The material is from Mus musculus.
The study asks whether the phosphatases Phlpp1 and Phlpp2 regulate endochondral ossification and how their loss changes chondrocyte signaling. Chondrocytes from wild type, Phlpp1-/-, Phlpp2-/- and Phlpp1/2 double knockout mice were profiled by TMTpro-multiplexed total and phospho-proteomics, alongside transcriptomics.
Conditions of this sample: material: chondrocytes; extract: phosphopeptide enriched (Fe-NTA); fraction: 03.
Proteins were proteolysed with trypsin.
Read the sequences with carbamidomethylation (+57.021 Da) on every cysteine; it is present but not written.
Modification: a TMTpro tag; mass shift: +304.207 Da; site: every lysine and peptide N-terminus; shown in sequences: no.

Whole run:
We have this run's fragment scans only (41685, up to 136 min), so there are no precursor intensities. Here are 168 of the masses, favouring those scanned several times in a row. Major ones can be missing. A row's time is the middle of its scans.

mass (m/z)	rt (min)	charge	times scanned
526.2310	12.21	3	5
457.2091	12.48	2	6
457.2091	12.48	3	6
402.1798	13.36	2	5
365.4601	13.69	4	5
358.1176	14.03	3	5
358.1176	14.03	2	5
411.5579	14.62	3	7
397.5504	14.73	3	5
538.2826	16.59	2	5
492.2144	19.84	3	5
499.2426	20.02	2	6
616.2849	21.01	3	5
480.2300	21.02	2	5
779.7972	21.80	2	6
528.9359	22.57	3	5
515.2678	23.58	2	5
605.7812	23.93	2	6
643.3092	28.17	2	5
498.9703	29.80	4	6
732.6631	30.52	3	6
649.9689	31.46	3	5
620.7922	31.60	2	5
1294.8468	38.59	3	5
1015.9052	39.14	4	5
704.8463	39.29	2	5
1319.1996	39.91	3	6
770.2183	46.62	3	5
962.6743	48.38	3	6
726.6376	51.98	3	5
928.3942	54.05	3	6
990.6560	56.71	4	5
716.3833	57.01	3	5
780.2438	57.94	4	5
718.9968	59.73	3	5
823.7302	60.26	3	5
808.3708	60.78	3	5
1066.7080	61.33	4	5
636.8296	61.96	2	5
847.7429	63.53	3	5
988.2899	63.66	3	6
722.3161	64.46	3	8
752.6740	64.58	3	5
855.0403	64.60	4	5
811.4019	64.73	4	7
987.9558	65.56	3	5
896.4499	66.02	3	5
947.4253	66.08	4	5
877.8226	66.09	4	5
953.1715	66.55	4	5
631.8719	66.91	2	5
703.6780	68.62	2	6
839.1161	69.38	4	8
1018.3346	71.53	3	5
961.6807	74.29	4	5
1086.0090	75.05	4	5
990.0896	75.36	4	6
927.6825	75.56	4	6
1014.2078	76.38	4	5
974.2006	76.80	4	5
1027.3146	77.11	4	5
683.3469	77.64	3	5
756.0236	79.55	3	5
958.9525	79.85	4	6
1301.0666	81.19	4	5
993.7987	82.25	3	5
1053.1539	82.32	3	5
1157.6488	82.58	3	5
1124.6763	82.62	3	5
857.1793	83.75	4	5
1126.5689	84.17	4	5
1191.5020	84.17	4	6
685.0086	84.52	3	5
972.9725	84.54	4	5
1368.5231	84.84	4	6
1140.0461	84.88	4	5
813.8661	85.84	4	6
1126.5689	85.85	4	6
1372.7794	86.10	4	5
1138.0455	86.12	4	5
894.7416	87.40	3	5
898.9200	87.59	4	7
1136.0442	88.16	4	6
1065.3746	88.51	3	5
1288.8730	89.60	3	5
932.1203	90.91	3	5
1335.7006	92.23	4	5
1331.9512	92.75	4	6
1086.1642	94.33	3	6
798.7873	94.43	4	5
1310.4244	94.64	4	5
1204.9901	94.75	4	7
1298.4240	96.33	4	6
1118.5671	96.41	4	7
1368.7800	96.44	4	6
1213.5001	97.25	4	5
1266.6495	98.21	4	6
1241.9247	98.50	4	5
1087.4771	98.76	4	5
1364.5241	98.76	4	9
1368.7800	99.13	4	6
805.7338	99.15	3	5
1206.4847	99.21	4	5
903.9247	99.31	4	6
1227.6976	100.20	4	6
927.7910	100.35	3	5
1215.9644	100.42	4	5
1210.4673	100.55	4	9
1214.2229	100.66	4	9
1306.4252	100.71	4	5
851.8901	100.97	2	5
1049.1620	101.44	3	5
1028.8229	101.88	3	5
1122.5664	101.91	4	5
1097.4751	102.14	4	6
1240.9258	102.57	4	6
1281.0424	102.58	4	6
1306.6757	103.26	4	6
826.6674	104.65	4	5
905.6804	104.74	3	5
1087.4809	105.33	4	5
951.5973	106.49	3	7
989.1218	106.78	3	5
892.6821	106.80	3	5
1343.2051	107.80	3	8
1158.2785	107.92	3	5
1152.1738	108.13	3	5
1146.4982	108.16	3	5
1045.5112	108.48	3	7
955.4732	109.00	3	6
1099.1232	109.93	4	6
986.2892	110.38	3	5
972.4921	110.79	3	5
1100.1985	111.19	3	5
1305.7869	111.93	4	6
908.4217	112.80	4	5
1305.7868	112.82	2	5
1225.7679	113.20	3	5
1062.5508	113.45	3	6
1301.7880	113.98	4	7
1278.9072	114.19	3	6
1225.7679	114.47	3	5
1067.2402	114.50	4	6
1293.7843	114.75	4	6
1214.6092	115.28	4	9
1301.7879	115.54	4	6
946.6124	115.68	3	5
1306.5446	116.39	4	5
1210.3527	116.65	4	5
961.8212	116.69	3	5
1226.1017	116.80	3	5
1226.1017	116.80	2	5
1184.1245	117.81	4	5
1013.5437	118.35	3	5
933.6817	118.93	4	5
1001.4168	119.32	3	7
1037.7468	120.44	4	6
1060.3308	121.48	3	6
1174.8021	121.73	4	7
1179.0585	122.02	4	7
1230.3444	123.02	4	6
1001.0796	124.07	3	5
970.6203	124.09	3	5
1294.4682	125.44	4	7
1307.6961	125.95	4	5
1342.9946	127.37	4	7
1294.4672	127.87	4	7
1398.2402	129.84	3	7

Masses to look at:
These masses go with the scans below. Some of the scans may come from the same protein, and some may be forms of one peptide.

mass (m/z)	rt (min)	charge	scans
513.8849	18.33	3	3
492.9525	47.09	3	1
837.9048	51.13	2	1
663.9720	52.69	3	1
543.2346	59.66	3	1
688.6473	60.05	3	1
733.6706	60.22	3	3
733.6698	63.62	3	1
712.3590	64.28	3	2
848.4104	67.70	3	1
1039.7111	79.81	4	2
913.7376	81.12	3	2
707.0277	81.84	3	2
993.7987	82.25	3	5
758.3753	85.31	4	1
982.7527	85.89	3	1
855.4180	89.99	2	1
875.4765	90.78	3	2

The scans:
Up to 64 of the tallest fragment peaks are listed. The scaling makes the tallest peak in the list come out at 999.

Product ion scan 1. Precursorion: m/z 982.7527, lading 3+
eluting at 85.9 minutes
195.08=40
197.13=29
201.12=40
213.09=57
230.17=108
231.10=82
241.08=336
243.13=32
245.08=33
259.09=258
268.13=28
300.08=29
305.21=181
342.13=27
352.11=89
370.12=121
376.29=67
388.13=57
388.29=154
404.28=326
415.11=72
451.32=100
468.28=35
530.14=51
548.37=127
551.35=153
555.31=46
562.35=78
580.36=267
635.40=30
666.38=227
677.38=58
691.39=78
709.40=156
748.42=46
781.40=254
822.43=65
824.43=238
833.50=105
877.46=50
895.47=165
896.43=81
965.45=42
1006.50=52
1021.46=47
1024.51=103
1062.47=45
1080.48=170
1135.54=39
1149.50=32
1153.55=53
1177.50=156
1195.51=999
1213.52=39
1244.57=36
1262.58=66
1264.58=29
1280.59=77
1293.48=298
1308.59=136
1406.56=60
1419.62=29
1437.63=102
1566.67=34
What it could be:
1) VFDDDS(ph)DDIEEEEEADEKE [99%]
Source protein: 17S U2 SnRNP complex component HTATSF1 (Htatsf1, Q8BGC0)
Peak assignments:
ion	m/z
b8-H3PO4	1195.51
internal-EE-H2O	241.08
b1	404.28
b8	1293.48
y2	580.36
internal-EE	259.09
b4	781.40
y4	824.43
b3	666.38
intact tag	305.21
b7-H3PO4	1080.48
y5	895.47
y3	709.40
b2	551.35
b9-H3PO4	1308.59
internal-EEE-H2O	370.12
y6	1024.51
b10-H3PO4	1437.63
internal-EE-CO	231.10
b5	896.43
y2-H2O	562.35
y3-H2O	691.39
a1	376.29
b9	1406.56
internal-DEK	677.38
internal-EEE	388.13
y7	1153.55
y6-H2O	1006.50
y5-H2O	877.46
internal-ADEK	748.42
b6-H3PO4	965.45
y7-H2O	1135.54
b11-H3PO4	1566.67
internal-DE	245.08
internal-IE	243.13
y8-H2O	1264.58

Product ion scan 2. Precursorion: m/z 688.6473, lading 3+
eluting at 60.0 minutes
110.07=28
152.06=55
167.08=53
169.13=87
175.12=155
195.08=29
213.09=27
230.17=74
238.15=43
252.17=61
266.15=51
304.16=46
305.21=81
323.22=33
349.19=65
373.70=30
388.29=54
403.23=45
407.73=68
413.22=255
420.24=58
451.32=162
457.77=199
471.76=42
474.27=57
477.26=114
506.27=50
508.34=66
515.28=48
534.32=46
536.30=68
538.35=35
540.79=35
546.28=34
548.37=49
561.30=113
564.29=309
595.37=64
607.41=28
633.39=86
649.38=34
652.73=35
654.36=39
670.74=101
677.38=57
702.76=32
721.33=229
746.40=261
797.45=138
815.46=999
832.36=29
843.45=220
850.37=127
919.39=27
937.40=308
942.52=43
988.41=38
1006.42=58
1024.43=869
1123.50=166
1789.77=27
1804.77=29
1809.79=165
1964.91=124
What it could be:
1) DGSIS(ph)PVSSECSAVER [99%]
Source protein: Zinc finger and BTB domain-containing protein 44 (Zbtb44, Q8R0A2)
Peak assignments:
ion	m/z
y9	1024.43
b3	564.29
y8	937.40
b5-H3PO4	746.40
y6	721.33
b6-H3PO4	843.45
y10	1123.50
y1	175.12
y7	850.37
b2	477.26
y5	561.30
intact tag	305.21
a3	536.30
b1	420.24
y9-H2O	1006.42
b4	677.38
y4	474.27
y2	304.16
y3	403.23
b7-H3PO4	942.52
b3-H2O	546.28
a4	649.38
y7-H2O	832.36
y8-H2O	919.39

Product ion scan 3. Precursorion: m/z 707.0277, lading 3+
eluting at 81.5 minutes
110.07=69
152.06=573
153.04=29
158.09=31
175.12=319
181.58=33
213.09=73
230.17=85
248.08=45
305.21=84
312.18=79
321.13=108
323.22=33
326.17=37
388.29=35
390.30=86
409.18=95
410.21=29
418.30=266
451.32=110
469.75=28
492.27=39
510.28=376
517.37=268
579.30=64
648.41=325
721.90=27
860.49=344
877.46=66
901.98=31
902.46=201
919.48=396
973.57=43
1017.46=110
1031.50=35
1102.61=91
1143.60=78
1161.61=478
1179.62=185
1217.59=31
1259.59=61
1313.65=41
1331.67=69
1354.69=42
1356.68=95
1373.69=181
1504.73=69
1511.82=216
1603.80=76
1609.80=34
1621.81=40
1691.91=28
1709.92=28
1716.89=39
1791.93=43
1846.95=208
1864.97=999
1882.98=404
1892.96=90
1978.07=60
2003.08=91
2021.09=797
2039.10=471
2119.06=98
What it could be:
1) IVMPDLEPSRS(ph)PTHR [99%]
Source protein: NK-tumor recognition protein (Nktr, P30415)
Peak assignments:
ion	m/z
y10-H3PO4	1161.61
y8-H3PO4	919.48
y4	510.28
b5	860.49
b3	648.41
y1	175.12
b2	517.37
b1	418.30
b11-H3PO4	1511.82
y12-H3PO4	1373.69
y8	1017.46
precursor	2119.06
b7	1102.61
a1	390.30
intact tag	305.21
y2	312.18
y14-H3PO4	1603.80
internal-PD	213.09
imm. H	110.07
y13-H3PO4	1504.73
y5-H3PO4	579.30
y10	1259.59
b6	973.57
y4-H2O	492.27
internal-PDL	326.17
b11	1609.80
y1-NH3	158.09
b13-H3PO4	1709.92
b10 2+	721.90

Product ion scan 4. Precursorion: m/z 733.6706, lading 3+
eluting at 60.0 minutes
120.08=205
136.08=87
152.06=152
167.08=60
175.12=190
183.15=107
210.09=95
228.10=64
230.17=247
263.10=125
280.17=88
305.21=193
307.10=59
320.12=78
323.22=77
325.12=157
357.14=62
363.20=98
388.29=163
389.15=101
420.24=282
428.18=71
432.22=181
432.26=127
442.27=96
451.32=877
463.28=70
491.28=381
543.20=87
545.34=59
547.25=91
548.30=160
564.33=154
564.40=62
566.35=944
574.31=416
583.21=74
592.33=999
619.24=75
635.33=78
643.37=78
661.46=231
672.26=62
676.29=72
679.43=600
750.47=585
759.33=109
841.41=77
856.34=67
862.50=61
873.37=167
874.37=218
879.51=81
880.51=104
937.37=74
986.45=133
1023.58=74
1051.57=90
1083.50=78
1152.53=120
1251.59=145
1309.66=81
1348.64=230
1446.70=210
What it could be:
1) DATPPVS(ph)PINM(ox)EDQER [99%]
Source protein: Transcription factor JunB (Junb, P09450)
Peak assignments:
ion	m/z
b3	592.33
b3-H2O	574.31
b2	491.28
b1	420.24
intact tag	305.21
y1	175.12
y3	432.22
y7-CH4SO	873.37
a3	564.33
y8-CH4SO	986.45
y6-CH4SO	759.33
y4	547.25
b8-H3PO4	1051.57
y9-CH4SO	1083.50
y7	937.37
y5	676.29
a2	463.28

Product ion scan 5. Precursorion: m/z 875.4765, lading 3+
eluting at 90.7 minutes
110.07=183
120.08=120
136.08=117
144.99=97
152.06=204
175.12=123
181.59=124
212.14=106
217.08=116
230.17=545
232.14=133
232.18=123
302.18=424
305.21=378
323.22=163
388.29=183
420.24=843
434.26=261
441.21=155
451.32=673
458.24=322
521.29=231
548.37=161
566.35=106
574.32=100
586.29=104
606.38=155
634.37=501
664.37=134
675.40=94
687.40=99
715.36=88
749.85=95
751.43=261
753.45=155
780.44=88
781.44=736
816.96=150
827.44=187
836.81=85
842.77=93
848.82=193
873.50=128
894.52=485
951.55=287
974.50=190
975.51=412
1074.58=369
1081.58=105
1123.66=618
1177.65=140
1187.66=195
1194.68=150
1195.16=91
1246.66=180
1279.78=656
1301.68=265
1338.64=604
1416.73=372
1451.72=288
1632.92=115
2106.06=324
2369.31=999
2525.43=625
What it could be:
1) ESLFLGPES(ph)PKGQDK [99%]
Source protein: Protein TASOR 2 (Tasor2, Q5DTT3)
Peak assignments:
ion	m/z
b4	781.44
y1	451.32
b3	634.37
b5	894.52
intact tag	305.21
b6	951.55
y4	751.43
b1	434.26
b2	521.29
b9-H3PO4	1246.66
a4	753.45
a3	606.38
y10-H3PO4 2+	816.96
b8	1177.65
y11-H3PO4 2+	873.50
imm. F	120.08
y10-H3PO4	1632.92
y2	566.35
y7-H3PO4 2+	675.40

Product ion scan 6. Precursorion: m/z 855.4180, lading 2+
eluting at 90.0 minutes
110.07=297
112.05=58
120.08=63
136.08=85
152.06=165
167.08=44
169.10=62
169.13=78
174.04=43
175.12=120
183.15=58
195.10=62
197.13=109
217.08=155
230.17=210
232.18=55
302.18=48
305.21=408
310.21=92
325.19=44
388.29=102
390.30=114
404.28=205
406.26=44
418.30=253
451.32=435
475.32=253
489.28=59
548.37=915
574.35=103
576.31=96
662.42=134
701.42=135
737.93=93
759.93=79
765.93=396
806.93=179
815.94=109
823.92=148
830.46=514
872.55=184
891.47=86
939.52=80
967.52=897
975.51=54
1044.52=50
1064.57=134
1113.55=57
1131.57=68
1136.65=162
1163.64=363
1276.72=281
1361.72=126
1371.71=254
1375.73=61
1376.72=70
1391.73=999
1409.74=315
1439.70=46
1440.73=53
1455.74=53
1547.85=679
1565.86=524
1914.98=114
What it could be:
1) LSS(ph)M(ox)AMISGLSGR [60%]
2) LS(ph)SM(ox)AMISGLSGR [30%]
These differ only in where the modification sits.
Source protein: Myosin light chain kinase, smooth muscle (Mylk, Q6PDN3)
Peak assignments, assuming the first:
ion	m/z
intact tag	305.21
b1	418.30
y1	175.12
a1	390.30
b3-H3PO4	574.35
y6	576.31
y9	891.47
y5	489.28
Probable co-eluting peptide: VAPEEHPVLLTEAPLNPK (3+, m/z 854.83): y1 451.32, b2 475.32, y2 548.37, y3 662.42, b4 701.42, b5 830.46, y5 872.55, b6 967.52, b7 1064.57, b8 1163.64, b9 1276.72

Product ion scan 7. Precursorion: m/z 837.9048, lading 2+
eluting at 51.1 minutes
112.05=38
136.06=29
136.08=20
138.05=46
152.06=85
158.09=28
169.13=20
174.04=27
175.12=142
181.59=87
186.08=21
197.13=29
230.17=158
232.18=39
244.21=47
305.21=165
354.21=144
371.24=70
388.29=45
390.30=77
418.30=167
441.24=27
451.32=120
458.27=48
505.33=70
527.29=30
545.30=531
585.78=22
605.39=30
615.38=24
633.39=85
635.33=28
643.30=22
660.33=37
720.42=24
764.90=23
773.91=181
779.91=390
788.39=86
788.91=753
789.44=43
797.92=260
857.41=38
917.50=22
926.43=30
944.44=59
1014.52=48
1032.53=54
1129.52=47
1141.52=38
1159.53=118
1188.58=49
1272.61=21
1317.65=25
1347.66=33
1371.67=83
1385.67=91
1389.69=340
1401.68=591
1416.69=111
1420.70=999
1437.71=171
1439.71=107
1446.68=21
What it could be:
1) LSQSS(ph)QDSSPVR [98%]
Source protein: Histone acetyltransferase KAT7 (Kat7, Q5SVQ0)
Peak assignments:
ion	m/z
precursor-H3PO4 2+	788.91
y5	545.30
b1	418.30
intact tag	305.21
y3-NH3	354.21
y1	175.12
y11-H3PO4	1159.53
y7	788.39
b3	633.39
a1	390.30
y3	371.24
b2	505.33
y9-H3PO4	944.44
b7-H3PO4	1032.53
y4	458.27
b5-H3PO4	789.44
y8-H3PO4	857.41
y6	660.33
y5-H2O	527.29
a3	605.39
y1-NH3	158.09
y4-NH3	441.24
b4	720.42
b3-H2O	615.38
y6-NH3	643.30
b6-H3PO4	917.50

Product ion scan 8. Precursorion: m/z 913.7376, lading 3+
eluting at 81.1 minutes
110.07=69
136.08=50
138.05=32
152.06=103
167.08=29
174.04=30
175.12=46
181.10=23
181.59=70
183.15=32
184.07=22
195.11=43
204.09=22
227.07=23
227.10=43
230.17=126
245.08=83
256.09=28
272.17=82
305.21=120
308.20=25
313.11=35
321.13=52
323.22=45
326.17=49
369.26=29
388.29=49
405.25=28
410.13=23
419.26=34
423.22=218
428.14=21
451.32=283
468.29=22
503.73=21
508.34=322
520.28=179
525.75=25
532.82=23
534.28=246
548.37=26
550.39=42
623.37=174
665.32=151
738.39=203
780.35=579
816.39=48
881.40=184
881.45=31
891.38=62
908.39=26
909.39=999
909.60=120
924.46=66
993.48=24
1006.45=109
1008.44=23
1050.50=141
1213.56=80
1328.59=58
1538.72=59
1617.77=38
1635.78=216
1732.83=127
What it could be:
1) NDMDEPPPLDYGS(ph)GEDDGK [99%]
Source protein: Chromodomain helicase DNA binding protein 3 (Chd3, B1AR17)
Peak assignments:
ion	m/z
b5	909.39
b4	780.35
y2	508.34
y1	451.32
b2	534.28
internal-PPLD	423.22
y13-H3PO4	1635.78
y4	738.39
a5	881.40
internal-PPPLD	520.28
y3	623.37
b3	665.32
y8-H3PO4	1050.50
y14-H3PO4	1732.83
intact tag	305.21
b6	1006.45
internal-DE	245.08
y9-H3PO4	1213.56
y6	924.46
b5-H2O	891.38
y12-H3PO4	1538.72
y10-H3PO4	1328.59
imm. Y	136.08
internal-PLD	326.17
internal-PP	195.11
internal-EP	227.10
b1	419.26
internal-PPPL	405.25
y8-H3PO4 2+	525.75
internal-PPL	308.20
y7-H3PO4	993.48
internal-DE-H2O	227.07

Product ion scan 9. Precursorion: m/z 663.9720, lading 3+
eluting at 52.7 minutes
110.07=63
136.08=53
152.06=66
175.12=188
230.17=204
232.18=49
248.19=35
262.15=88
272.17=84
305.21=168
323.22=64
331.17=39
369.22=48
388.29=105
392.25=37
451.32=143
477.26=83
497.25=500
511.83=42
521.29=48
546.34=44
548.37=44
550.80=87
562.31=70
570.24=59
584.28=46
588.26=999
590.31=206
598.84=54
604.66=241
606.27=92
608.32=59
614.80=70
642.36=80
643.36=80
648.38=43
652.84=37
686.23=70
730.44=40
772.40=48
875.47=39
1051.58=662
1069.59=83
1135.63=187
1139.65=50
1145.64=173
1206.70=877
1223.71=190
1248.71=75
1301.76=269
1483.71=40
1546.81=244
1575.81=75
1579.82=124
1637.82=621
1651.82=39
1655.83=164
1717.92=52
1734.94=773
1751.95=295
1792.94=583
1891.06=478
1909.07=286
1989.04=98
What it could be:
1) GDKLS(ph)DPCS(ph)SR [90%]
2) GDKLS(ph)DPCSS(ph)R [5%]
These differ only in where the modification sits.
Source protein: NK-tumor recognition protein (Nktr, P30415)
Peak assignments, assuming the first:
ion	m/z
y5-H3PO4	588.26
b6-H3PO4	1206.70
y1	175.12
intact tag	305.21
y2	262.15
b2	477.26
y5	686.23
b5-H3PO4 2+	546.34
b4 2+	511.83
y3-H3PO4	331.17
b6 2+	652.84

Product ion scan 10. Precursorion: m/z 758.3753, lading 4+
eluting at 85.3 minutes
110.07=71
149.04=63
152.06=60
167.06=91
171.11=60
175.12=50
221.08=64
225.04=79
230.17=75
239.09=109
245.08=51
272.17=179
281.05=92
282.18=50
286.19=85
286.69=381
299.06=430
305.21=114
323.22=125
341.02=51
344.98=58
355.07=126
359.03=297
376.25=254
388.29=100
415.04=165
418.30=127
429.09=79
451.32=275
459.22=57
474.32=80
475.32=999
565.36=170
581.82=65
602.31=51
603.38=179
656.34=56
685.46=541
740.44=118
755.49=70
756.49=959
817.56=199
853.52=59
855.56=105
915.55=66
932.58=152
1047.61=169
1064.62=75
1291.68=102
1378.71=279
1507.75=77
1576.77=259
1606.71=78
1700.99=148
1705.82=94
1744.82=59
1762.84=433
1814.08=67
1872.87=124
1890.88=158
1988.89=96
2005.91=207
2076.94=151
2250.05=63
What it could be:
1) AVPIAVADEGES(ph)ESEDDDLKPR [99%]
Source protein: Ubiquitin carboxyl-terminal hydrolase 20 (Usp20, Q8C6M1)
Peak assignments:
ion	m/z
b2	475.32
b5	756.49
b4	685.46
y13-H3PO4	1762.84
y9	1378.71
y11-H3PO4	1576.77
b1	376.25
y4	817.56
y2	272.17
y6	1047.61
y5	932.58
intact tag	305.21
b6	855.56
y8	1291.68
y12-H3PO4	1705.82
y10	1507.75
y7 2+	581.82
internal-AV	171.11
internal-DE	245.08
y1	175.12
internal-PIA	282.18

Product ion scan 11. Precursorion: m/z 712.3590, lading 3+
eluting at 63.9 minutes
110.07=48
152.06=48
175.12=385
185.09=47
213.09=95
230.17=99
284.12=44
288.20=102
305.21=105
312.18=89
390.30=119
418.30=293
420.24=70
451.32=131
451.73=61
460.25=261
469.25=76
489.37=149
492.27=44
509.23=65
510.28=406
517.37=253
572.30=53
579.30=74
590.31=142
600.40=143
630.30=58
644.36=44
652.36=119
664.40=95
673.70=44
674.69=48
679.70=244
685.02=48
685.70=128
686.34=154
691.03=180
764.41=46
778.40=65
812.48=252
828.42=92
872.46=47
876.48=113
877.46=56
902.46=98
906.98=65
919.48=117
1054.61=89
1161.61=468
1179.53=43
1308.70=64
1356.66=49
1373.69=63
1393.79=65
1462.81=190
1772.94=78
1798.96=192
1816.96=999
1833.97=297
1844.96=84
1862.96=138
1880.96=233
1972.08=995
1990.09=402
Relative to scan 3, the neutral mass is about 15.99 Da heavier. Shared peaks include that scan's b1, b2, y1, y2 and y4. Shifted by that mass: that scan's b3 to 664.40, b5 to 876.48.
What it could be:
1) IVM(ox)PDLEPSRS(ph)PTHR [98%]
Source protein: NK-tumor recognition protein (Nktr, P30415)
Peak assignments:
ion	m/z
y10-H3PO4	1161.61
y4	510.28
y1	175.12
b1	418.30
y8-H3PO4 2+	460.25
b2	517.37
b5-CH4SO	812.48
precursor-H3PO4 3+	679.70
precursor-CH4SO 3+	691.03
a2	489.37
b3-CH4SO	600.40
a1	390.30
y8-H3PO4	919.48
b5	876.48
intact tag	305.21
b3	664.40
b7-CH4SO	1054.61
y2	312.18
y5-H3PO4	579.30
y8 2+	509.23
y12-H3PO4	1373.69
y10 2+	630.30
imm. H	110.07
b11-H3PO4 2+	764.41
y4-H2O	492.27

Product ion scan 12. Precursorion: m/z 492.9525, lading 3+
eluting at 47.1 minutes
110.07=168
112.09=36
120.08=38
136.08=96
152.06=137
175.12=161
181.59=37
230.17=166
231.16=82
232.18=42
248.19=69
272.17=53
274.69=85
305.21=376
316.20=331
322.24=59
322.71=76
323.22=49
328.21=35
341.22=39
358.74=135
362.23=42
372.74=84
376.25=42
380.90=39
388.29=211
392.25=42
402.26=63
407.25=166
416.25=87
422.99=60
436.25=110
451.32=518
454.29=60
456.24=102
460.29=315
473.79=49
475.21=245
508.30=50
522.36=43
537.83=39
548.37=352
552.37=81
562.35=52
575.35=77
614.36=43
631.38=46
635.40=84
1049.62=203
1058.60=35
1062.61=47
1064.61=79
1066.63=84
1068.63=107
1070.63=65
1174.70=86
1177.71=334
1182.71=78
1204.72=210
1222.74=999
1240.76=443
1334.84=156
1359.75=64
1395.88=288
What it could be:
1) RTS(ph)ISPK [90%]
2) RT(ph)SISPK [5%]
These differ only in where the modification sits.
Source protein: NK-tumor recognition protein (Nktr, P30415)
Peak assignments, assuming the first:
ion	m/z
y1	451.32
intact tag	305.21
y2	548.37
b3-H3PO4 2+	316.20
precursor-H3PO4 3+	460.29
b5-H2O 2+	456.24
b5-H3PO4 2+	416.25
y2 2+	274.69
y3	635.40
b4-H3PO4 2+	372.74
b1 2+	231.16
b3-H3PO4	631.38
imm. R-NH3	112.09

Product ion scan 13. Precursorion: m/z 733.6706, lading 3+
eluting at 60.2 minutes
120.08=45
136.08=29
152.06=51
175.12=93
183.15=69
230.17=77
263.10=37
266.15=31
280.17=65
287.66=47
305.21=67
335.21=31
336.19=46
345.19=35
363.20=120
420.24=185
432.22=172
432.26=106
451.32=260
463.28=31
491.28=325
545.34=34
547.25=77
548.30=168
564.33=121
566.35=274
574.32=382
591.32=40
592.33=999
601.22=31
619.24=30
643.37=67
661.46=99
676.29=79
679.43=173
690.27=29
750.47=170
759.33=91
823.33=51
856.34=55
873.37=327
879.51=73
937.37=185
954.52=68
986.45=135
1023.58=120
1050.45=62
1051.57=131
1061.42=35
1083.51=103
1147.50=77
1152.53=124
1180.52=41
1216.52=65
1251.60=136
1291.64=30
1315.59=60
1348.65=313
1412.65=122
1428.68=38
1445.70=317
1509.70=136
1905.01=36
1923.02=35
Same precursor as scan 4 and at about the same time. Shared peaks include that scan's b1, b2, b3, y1, y3, y4, y5 and y7.
What it could be:
1) DATPPVS(ph)PINM(ox)EDQER [99%]
Source protein: Transcription factor JunB (Junb, P09450)
Peak assignments:
ion	m/z
b3	592.33
b3-H2O	574.32
y7-CH4SO	873.37
b2	491.28
y7	937.37
b1	420.24
y3	432.22
y13-H3PO4	1509.70
y8-CH4SO	986.45
b8-H3PO4	1051.57
y12-H3PO4	1412.65
a3	564.33
y9-CH4SO	1083.51
y1	175.12
y6-CH4SO	759.33
y5	676.29
y4	547.25
y9	1147.50
b7-H3PO4	954.52
intact tag	305.21
y10-H3PO4	1216.52
y8	1050.45
y11-H3PO4	1315.59
y6	823.33
a2	463.28

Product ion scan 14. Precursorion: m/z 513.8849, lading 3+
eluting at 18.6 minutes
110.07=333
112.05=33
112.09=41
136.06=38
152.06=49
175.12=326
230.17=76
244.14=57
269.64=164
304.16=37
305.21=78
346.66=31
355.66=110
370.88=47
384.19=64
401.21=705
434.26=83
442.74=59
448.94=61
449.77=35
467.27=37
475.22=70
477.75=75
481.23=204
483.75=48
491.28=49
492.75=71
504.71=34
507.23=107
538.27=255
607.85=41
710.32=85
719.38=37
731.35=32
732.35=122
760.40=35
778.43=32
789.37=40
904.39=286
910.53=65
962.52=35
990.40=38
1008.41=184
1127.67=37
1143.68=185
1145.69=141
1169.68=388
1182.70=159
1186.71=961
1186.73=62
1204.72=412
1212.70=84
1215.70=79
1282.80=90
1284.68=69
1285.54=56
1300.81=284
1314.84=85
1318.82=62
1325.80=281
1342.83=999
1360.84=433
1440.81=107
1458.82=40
What it could be:
1) EGGS(ph)DGDHPER [99%]
Source protein: 17S U2 SnRNP complex component HTATSF1 (Htatsf1, Q8BGC0)
Peak assignments:
ion	m/z
y3	401.21
imm. H	110.07
y1	175.12
b7-H3PO4	904.39
y4	538.27
precursor-H3PO4 3+	481.23
y10-H3PO4	1008.41
y4 2+	269.64
b5-H3PO4	732.35
y6 2+	355.66
y6	710.32
b1	434.26
intact tag	305.21
y3-NH3	384.19
b2	491.28
imm. R-NH3	112.09
b6-H3PO4	789.37
y2	304.16
y10-H3PO4 2+	504.71
y6-H2O 2+	346.66

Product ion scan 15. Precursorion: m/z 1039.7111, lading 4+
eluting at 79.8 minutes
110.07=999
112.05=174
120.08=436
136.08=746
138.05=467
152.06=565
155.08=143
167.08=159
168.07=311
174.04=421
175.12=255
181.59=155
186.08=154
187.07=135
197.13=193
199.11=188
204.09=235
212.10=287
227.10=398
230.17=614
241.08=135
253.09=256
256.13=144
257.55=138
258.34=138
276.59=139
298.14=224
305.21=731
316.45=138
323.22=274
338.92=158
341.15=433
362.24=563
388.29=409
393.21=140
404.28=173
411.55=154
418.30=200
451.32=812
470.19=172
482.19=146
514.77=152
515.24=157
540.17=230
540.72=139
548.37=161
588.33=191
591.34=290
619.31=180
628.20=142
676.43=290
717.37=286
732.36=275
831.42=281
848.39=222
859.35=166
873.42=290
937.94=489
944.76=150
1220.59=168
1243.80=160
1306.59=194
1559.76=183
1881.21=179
What it could be:
1) GPEENYSRPEAPNEFY(ph)DGDHDNDKESDVEI [60%]
2) GPEENYSRPEAPNEFYDGDHDNDKES(ph)DVEI [25%]
These differ only in where the modification sits.
Source protein: Histone deacetylase 3 (Hdac3, O88895)
Peak assignments, assuming the first:
ion	m/z
imm. H	110.07
imm. Y	136.08
intact tag	305.21
b1	362.24
b14 2+	937.94
imm. F	120.08
internal-PNE	341.15
b13 2+	873.42
b4	717.37
b5	831.42
b10 2+	732.36
internal-PEA	298.14
b3	588.33
b8 2+	619.31
internal-PEEN	470.19
b8-NH3	1220.59

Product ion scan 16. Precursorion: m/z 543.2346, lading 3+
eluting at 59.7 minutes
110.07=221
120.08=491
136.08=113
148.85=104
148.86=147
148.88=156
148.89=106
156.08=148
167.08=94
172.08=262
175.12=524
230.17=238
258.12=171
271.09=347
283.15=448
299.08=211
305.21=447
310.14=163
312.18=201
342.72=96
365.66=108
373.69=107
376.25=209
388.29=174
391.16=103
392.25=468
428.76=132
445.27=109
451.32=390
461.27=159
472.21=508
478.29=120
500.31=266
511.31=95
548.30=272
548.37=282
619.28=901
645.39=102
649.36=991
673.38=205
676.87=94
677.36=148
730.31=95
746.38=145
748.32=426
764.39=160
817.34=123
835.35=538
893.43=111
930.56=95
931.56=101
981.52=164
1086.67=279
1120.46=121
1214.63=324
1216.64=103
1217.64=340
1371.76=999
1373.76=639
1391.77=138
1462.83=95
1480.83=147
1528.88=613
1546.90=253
What it could be:
1) SS(ph)SFSEFCHR [70%]
2) SSS(ph)FSEFCHR [25%]
These differ only in where the modification sits.
Source protein: EEIG family member 2 (Eeig2, Q8BQS4)
Peak assignments, assuming the first:
ion	m/z
y4	619.28
y6	835.35
y1	175.12
y3	472.21
imm. F	120.08
b1	392.25
intact tag	305.21
y5	748.32
b3-H3PO4	548.30
imm. H	110.07
y2	312.18
y4 2+	310.14
b2-H3PO4	461.27
y6-H2O	817.34
y5-H2O 2+	365.66
y5-H2O	730.31

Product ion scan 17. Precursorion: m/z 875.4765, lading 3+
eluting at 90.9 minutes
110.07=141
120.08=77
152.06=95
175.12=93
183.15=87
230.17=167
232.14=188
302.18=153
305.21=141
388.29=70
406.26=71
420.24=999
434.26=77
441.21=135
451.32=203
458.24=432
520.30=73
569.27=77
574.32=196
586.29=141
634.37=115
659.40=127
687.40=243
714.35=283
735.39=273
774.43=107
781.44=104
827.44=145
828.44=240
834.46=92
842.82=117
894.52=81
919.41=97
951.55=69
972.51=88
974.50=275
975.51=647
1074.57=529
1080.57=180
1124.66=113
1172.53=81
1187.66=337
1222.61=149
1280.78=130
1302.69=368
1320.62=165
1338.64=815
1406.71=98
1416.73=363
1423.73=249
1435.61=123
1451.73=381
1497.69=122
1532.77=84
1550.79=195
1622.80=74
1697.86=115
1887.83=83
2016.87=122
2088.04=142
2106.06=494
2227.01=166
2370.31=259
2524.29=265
Same precursor as scan 5 and at about the same time. Shared peaks include that scan's b1, b3, b4, b5, b6 and y1.
What it could be:
1) ESLFLGPES(ph)PKGQDK [90%]
Source protein: Protein TASOR 2 (Tasor2, Q5DTT3)
Peak assignments:
ion	m/z
y9-H2O 2+	828.44
y1	451.32
intact tag	305.21
y6	1280.78
precursor-H3PO4 3+	842.82
b3	634.37
b4	781.44
b5	894.52
b1	434.26
imm. F	120.08
a1	406.26
b6	951.55

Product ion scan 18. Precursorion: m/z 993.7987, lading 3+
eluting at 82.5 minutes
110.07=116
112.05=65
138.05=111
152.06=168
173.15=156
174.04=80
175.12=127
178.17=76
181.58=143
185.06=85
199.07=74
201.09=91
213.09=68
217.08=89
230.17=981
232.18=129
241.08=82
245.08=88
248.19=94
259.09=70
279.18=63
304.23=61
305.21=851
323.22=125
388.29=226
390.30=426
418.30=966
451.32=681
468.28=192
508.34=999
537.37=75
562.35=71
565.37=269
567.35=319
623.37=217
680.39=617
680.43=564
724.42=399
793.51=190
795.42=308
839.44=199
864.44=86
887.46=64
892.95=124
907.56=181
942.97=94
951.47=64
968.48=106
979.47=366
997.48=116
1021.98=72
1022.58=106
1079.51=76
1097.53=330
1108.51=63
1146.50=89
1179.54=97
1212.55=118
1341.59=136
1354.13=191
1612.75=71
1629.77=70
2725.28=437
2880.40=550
What it could be:
1) LFDDS(ph)DEKEDEEDTDGK [99%]
Source protein: 17S U2 SnRNP complex component HTATSF1 (Htatsf1, Q8BGC0)
Peak assignments:
ion	m/z
y2	508.34
b1	418.30
intact tag	305.21
y1	451.32
b3	680.39
a1	390.30
y4	724.42
b6-H3PO4	979.47
y7	1097.53
b4	795.42
b2	565.37
y3	623.37
y5	839.44
y9	1341.59
b10-H3PO4 2+	892.95
y8	1212.55
y6	968.48
y11-H2O 2+	942.97
internal-DT	217.08
internal-DE	245.08
b5-H3PO4	864.44
internal-EE-H2O	241.08
y7-H2O	1079.51
a2	537.37
internal-DT-H2O	199.07
b12-H3PO4 2+	1021.98
internal-EK	562.35
internal-EE	259.09
y10 2+	887.46
b7-H3PO4	1108.51

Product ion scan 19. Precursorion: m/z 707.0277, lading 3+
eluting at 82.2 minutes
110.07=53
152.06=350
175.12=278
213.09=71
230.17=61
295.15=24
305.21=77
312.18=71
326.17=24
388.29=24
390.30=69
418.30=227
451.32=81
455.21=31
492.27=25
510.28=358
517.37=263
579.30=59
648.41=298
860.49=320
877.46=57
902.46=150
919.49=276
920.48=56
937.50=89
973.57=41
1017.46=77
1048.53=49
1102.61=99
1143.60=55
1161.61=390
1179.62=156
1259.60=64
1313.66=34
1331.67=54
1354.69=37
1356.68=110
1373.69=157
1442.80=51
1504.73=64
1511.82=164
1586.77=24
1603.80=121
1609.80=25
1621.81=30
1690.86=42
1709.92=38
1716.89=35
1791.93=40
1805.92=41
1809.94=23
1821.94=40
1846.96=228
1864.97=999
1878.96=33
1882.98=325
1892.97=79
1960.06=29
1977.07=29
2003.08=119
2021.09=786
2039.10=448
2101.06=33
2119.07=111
Same precursor as scan 3. Recurring here: that scan's b6, b7, b11, y1, y2, y4, y8 and y10.
What it could be:
1) IVMPDLEPSRS(ph)PTHR [98%]
Source protein: NK-tumor recognition protein (Nktr, P30415)
Peak assignments:
ion	m/z
y10-H3PO4	1161.61
y4	510.28
b5	860.49
b3	648.41
y1	175.12
y8-H3PO4	919.49
b2	517.37
b1	418.30
b11-H3PO4	1511.82
y12-H3PO4	1373.69
y14-H3PO4	1603.80
precursor	2119.07
b7	1102.61
intact tag	305.21
y8	1017.46
y2	312.18
internal-PD	213.09
a1	390.30
y13-H3PO4	1504.73
y10	1259.60
y5-H3PO4	579.30
imm. H	110.07
b10	1442.80
y9-H3PO4	1048.53
b6	973.57
b13-H3PO4	1709.92
internal-PDLE	455.21
y4-H2O	492.27
b11	1609.80
y2-NH3	295.15
internal-PDL	326.17

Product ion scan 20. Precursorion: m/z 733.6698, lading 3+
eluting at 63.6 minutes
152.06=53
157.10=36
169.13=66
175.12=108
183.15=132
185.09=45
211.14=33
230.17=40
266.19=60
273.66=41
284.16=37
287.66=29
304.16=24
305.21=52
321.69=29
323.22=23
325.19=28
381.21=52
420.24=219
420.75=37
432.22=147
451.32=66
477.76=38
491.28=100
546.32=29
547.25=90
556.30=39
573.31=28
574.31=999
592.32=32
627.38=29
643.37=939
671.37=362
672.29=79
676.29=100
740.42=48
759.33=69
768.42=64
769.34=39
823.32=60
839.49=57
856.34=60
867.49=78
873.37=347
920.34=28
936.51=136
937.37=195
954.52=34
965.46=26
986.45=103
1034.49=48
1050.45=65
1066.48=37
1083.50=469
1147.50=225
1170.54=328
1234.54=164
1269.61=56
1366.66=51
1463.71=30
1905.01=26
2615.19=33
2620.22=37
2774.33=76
The same precursor as scan 4, but 4 min later. A modification may sit on another residue here, which would move the fragments between the two sites. The peaks in common include scan 4's b1, b2, y1, y3, y4, y5 and y7.
What it could be:
1) DAT(ph)PPVSPINM(ox)EDQER [99%]
Source protein: Transcription factor JunB (Junb, P09450)
Peak assignments:
ion	m/z
b3-H3PO4	574.31
y9-CH4SO	1083.50
b4-H3PO4	671.37
y7-CH4SO	873.37
y10-CH4SO	1170.54
y9	1147.50
b1	420.24
y7	937.37
y10	1234.54
y3	432.22
internal-PI-CO	183.15
y1	175.12
y8-CH4SO	986.45
b2	491.28
y5	676.29
y4	547.25
b3	672.29
b6-H3PO4	867.49
y6-CH4SO	759.33
y8	1050.45
b5-H3PO4	768.42
y6	823.32
y11-CH4SO	1269.61
internal-PPVS	381.21
intact tag	305.21
y12-CH4SO	1366.66
b7-H2O	1034.49
internal-SP	185.09
b4	769.34
internal-PVS	284.16
internal-SP-CO	157.10
b7-H3PO4	954.52
internal-PI	211.14
y13-CH4SO	1463.71
y7-NH3	920.34
internal-PIN	325.19
b6	965.46
y2	304.16

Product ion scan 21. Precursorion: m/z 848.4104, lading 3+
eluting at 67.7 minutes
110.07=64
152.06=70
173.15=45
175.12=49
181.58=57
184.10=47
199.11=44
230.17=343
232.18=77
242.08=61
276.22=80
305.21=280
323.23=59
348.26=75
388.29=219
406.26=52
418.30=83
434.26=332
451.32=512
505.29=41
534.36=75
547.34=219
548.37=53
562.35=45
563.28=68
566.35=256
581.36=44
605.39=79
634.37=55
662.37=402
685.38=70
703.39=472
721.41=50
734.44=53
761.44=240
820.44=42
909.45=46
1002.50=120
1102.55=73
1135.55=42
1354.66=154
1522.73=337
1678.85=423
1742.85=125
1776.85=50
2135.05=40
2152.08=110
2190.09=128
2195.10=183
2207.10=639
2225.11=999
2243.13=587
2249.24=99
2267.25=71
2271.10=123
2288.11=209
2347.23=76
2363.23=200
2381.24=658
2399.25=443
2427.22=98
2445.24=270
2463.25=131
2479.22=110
What it could be:
1) EISS(ph)PARPCSFEEAM(ox)K [85%]
2) another sequence or form [15%]
Source protein: Nuclear factor of activated T-cells 5 (Nfat5, Q9WV30)
Peak assignments:
ion	m/z
y1	451.32
b4-H3PO4	703.39
y12-CH4SO	1678.85
b1	434.26
intact tag	305.21
b2	547.34
y9-CH4SO	1354.66
y12	1742.85
y3-CH4SO	605.39
y2-CH4SO	534.36
b7 2+	563.28
b3	634.37
y4-CH4SO	734.44
a1	406.26
b13-H3PO4	1776.85

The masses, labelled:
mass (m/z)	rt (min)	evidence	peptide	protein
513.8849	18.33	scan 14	EGGS(ph)DGDHPER	Htatsf1
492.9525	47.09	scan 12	RTS(ph)ISPK (site uncertain)	Nktr
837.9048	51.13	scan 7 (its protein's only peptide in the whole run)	LSQSS(ph)QDSSPVR	Kat7 (rests on one peptide)
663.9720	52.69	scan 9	GDKLS(ph)DPCS(ph)SR (site uncertain)	Nktr
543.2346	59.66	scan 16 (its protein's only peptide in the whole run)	SS(ph)SFSEFCHR (site uncertain)	Eeig2 (rests on one peptide)
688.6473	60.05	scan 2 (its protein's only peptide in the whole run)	DGSIS(ph)PVSSECSAVER	Zbtb44 (rests on one peptide)
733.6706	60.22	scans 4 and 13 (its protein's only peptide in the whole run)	DATPPVS(ph)PINM(ox)EDQER	Junb (rests on one peptide)
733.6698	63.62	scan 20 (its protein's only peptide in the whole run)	DAT(ph)PPVSPINM(ox)EDQER	Junb (rests on one peptide)
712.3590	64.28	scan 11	IVM(ox)PDLEPSRS(ph)PTHR	Nktr
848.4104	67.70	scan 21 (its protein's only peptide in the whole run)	EISS(ph)PARPCSFEEAM(ox)K	Nfat5 (rests on one peptide)
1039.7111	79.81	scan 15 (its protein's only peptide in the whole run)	GPEENYSRPEAPNEFY(ph)DGDHDNDKESDVEI (site uncertain)	Hdac3 (rests on one peptide)
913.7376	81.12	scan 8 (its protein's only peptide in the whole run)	NDMDEPPPLDYGS(ph)GEDDGK	Chd3 (rests on one peptide)
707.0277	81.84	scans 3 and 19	IVMPDLEPSRS(ph)PTHR	Nktr
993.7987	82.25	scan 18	LFDDS(ph)DEKEDEEDTDGK	Htatsf1
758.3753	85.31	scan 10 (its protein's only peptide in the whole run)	AVPIAVADEGES(ph)ESEDDDLKPR	Usp20 (rests on one peptide)
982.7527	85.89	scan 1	VFDDDS(ph)DDIEEEEEADEKE	Htatsf1
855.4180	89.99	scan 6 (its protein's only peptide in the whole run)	LSS(ph)M(ox)AMISGLSGR (site uncertain)	Mylk (rests on one peptide)
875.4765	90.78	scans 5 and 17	ESLFLGPES(ph)PKGQDK	Tasor2

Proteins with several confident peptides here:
- Scans 1, 14 and 18: 3 peptides of 17S U2 SnRNP complex component HTATSF1 (Htatsf1, Q8BGC0). These scans cover residues 452-462, 640-658 and 675-691 of its 757 residues.
- Scans 3, 9, 11, 12 and 19: 3 peptides of NK-tumor recognition protein (Nktr, P30415). These scans cover residues 386-396, 460-474 and 561-567 of its 1453 residues.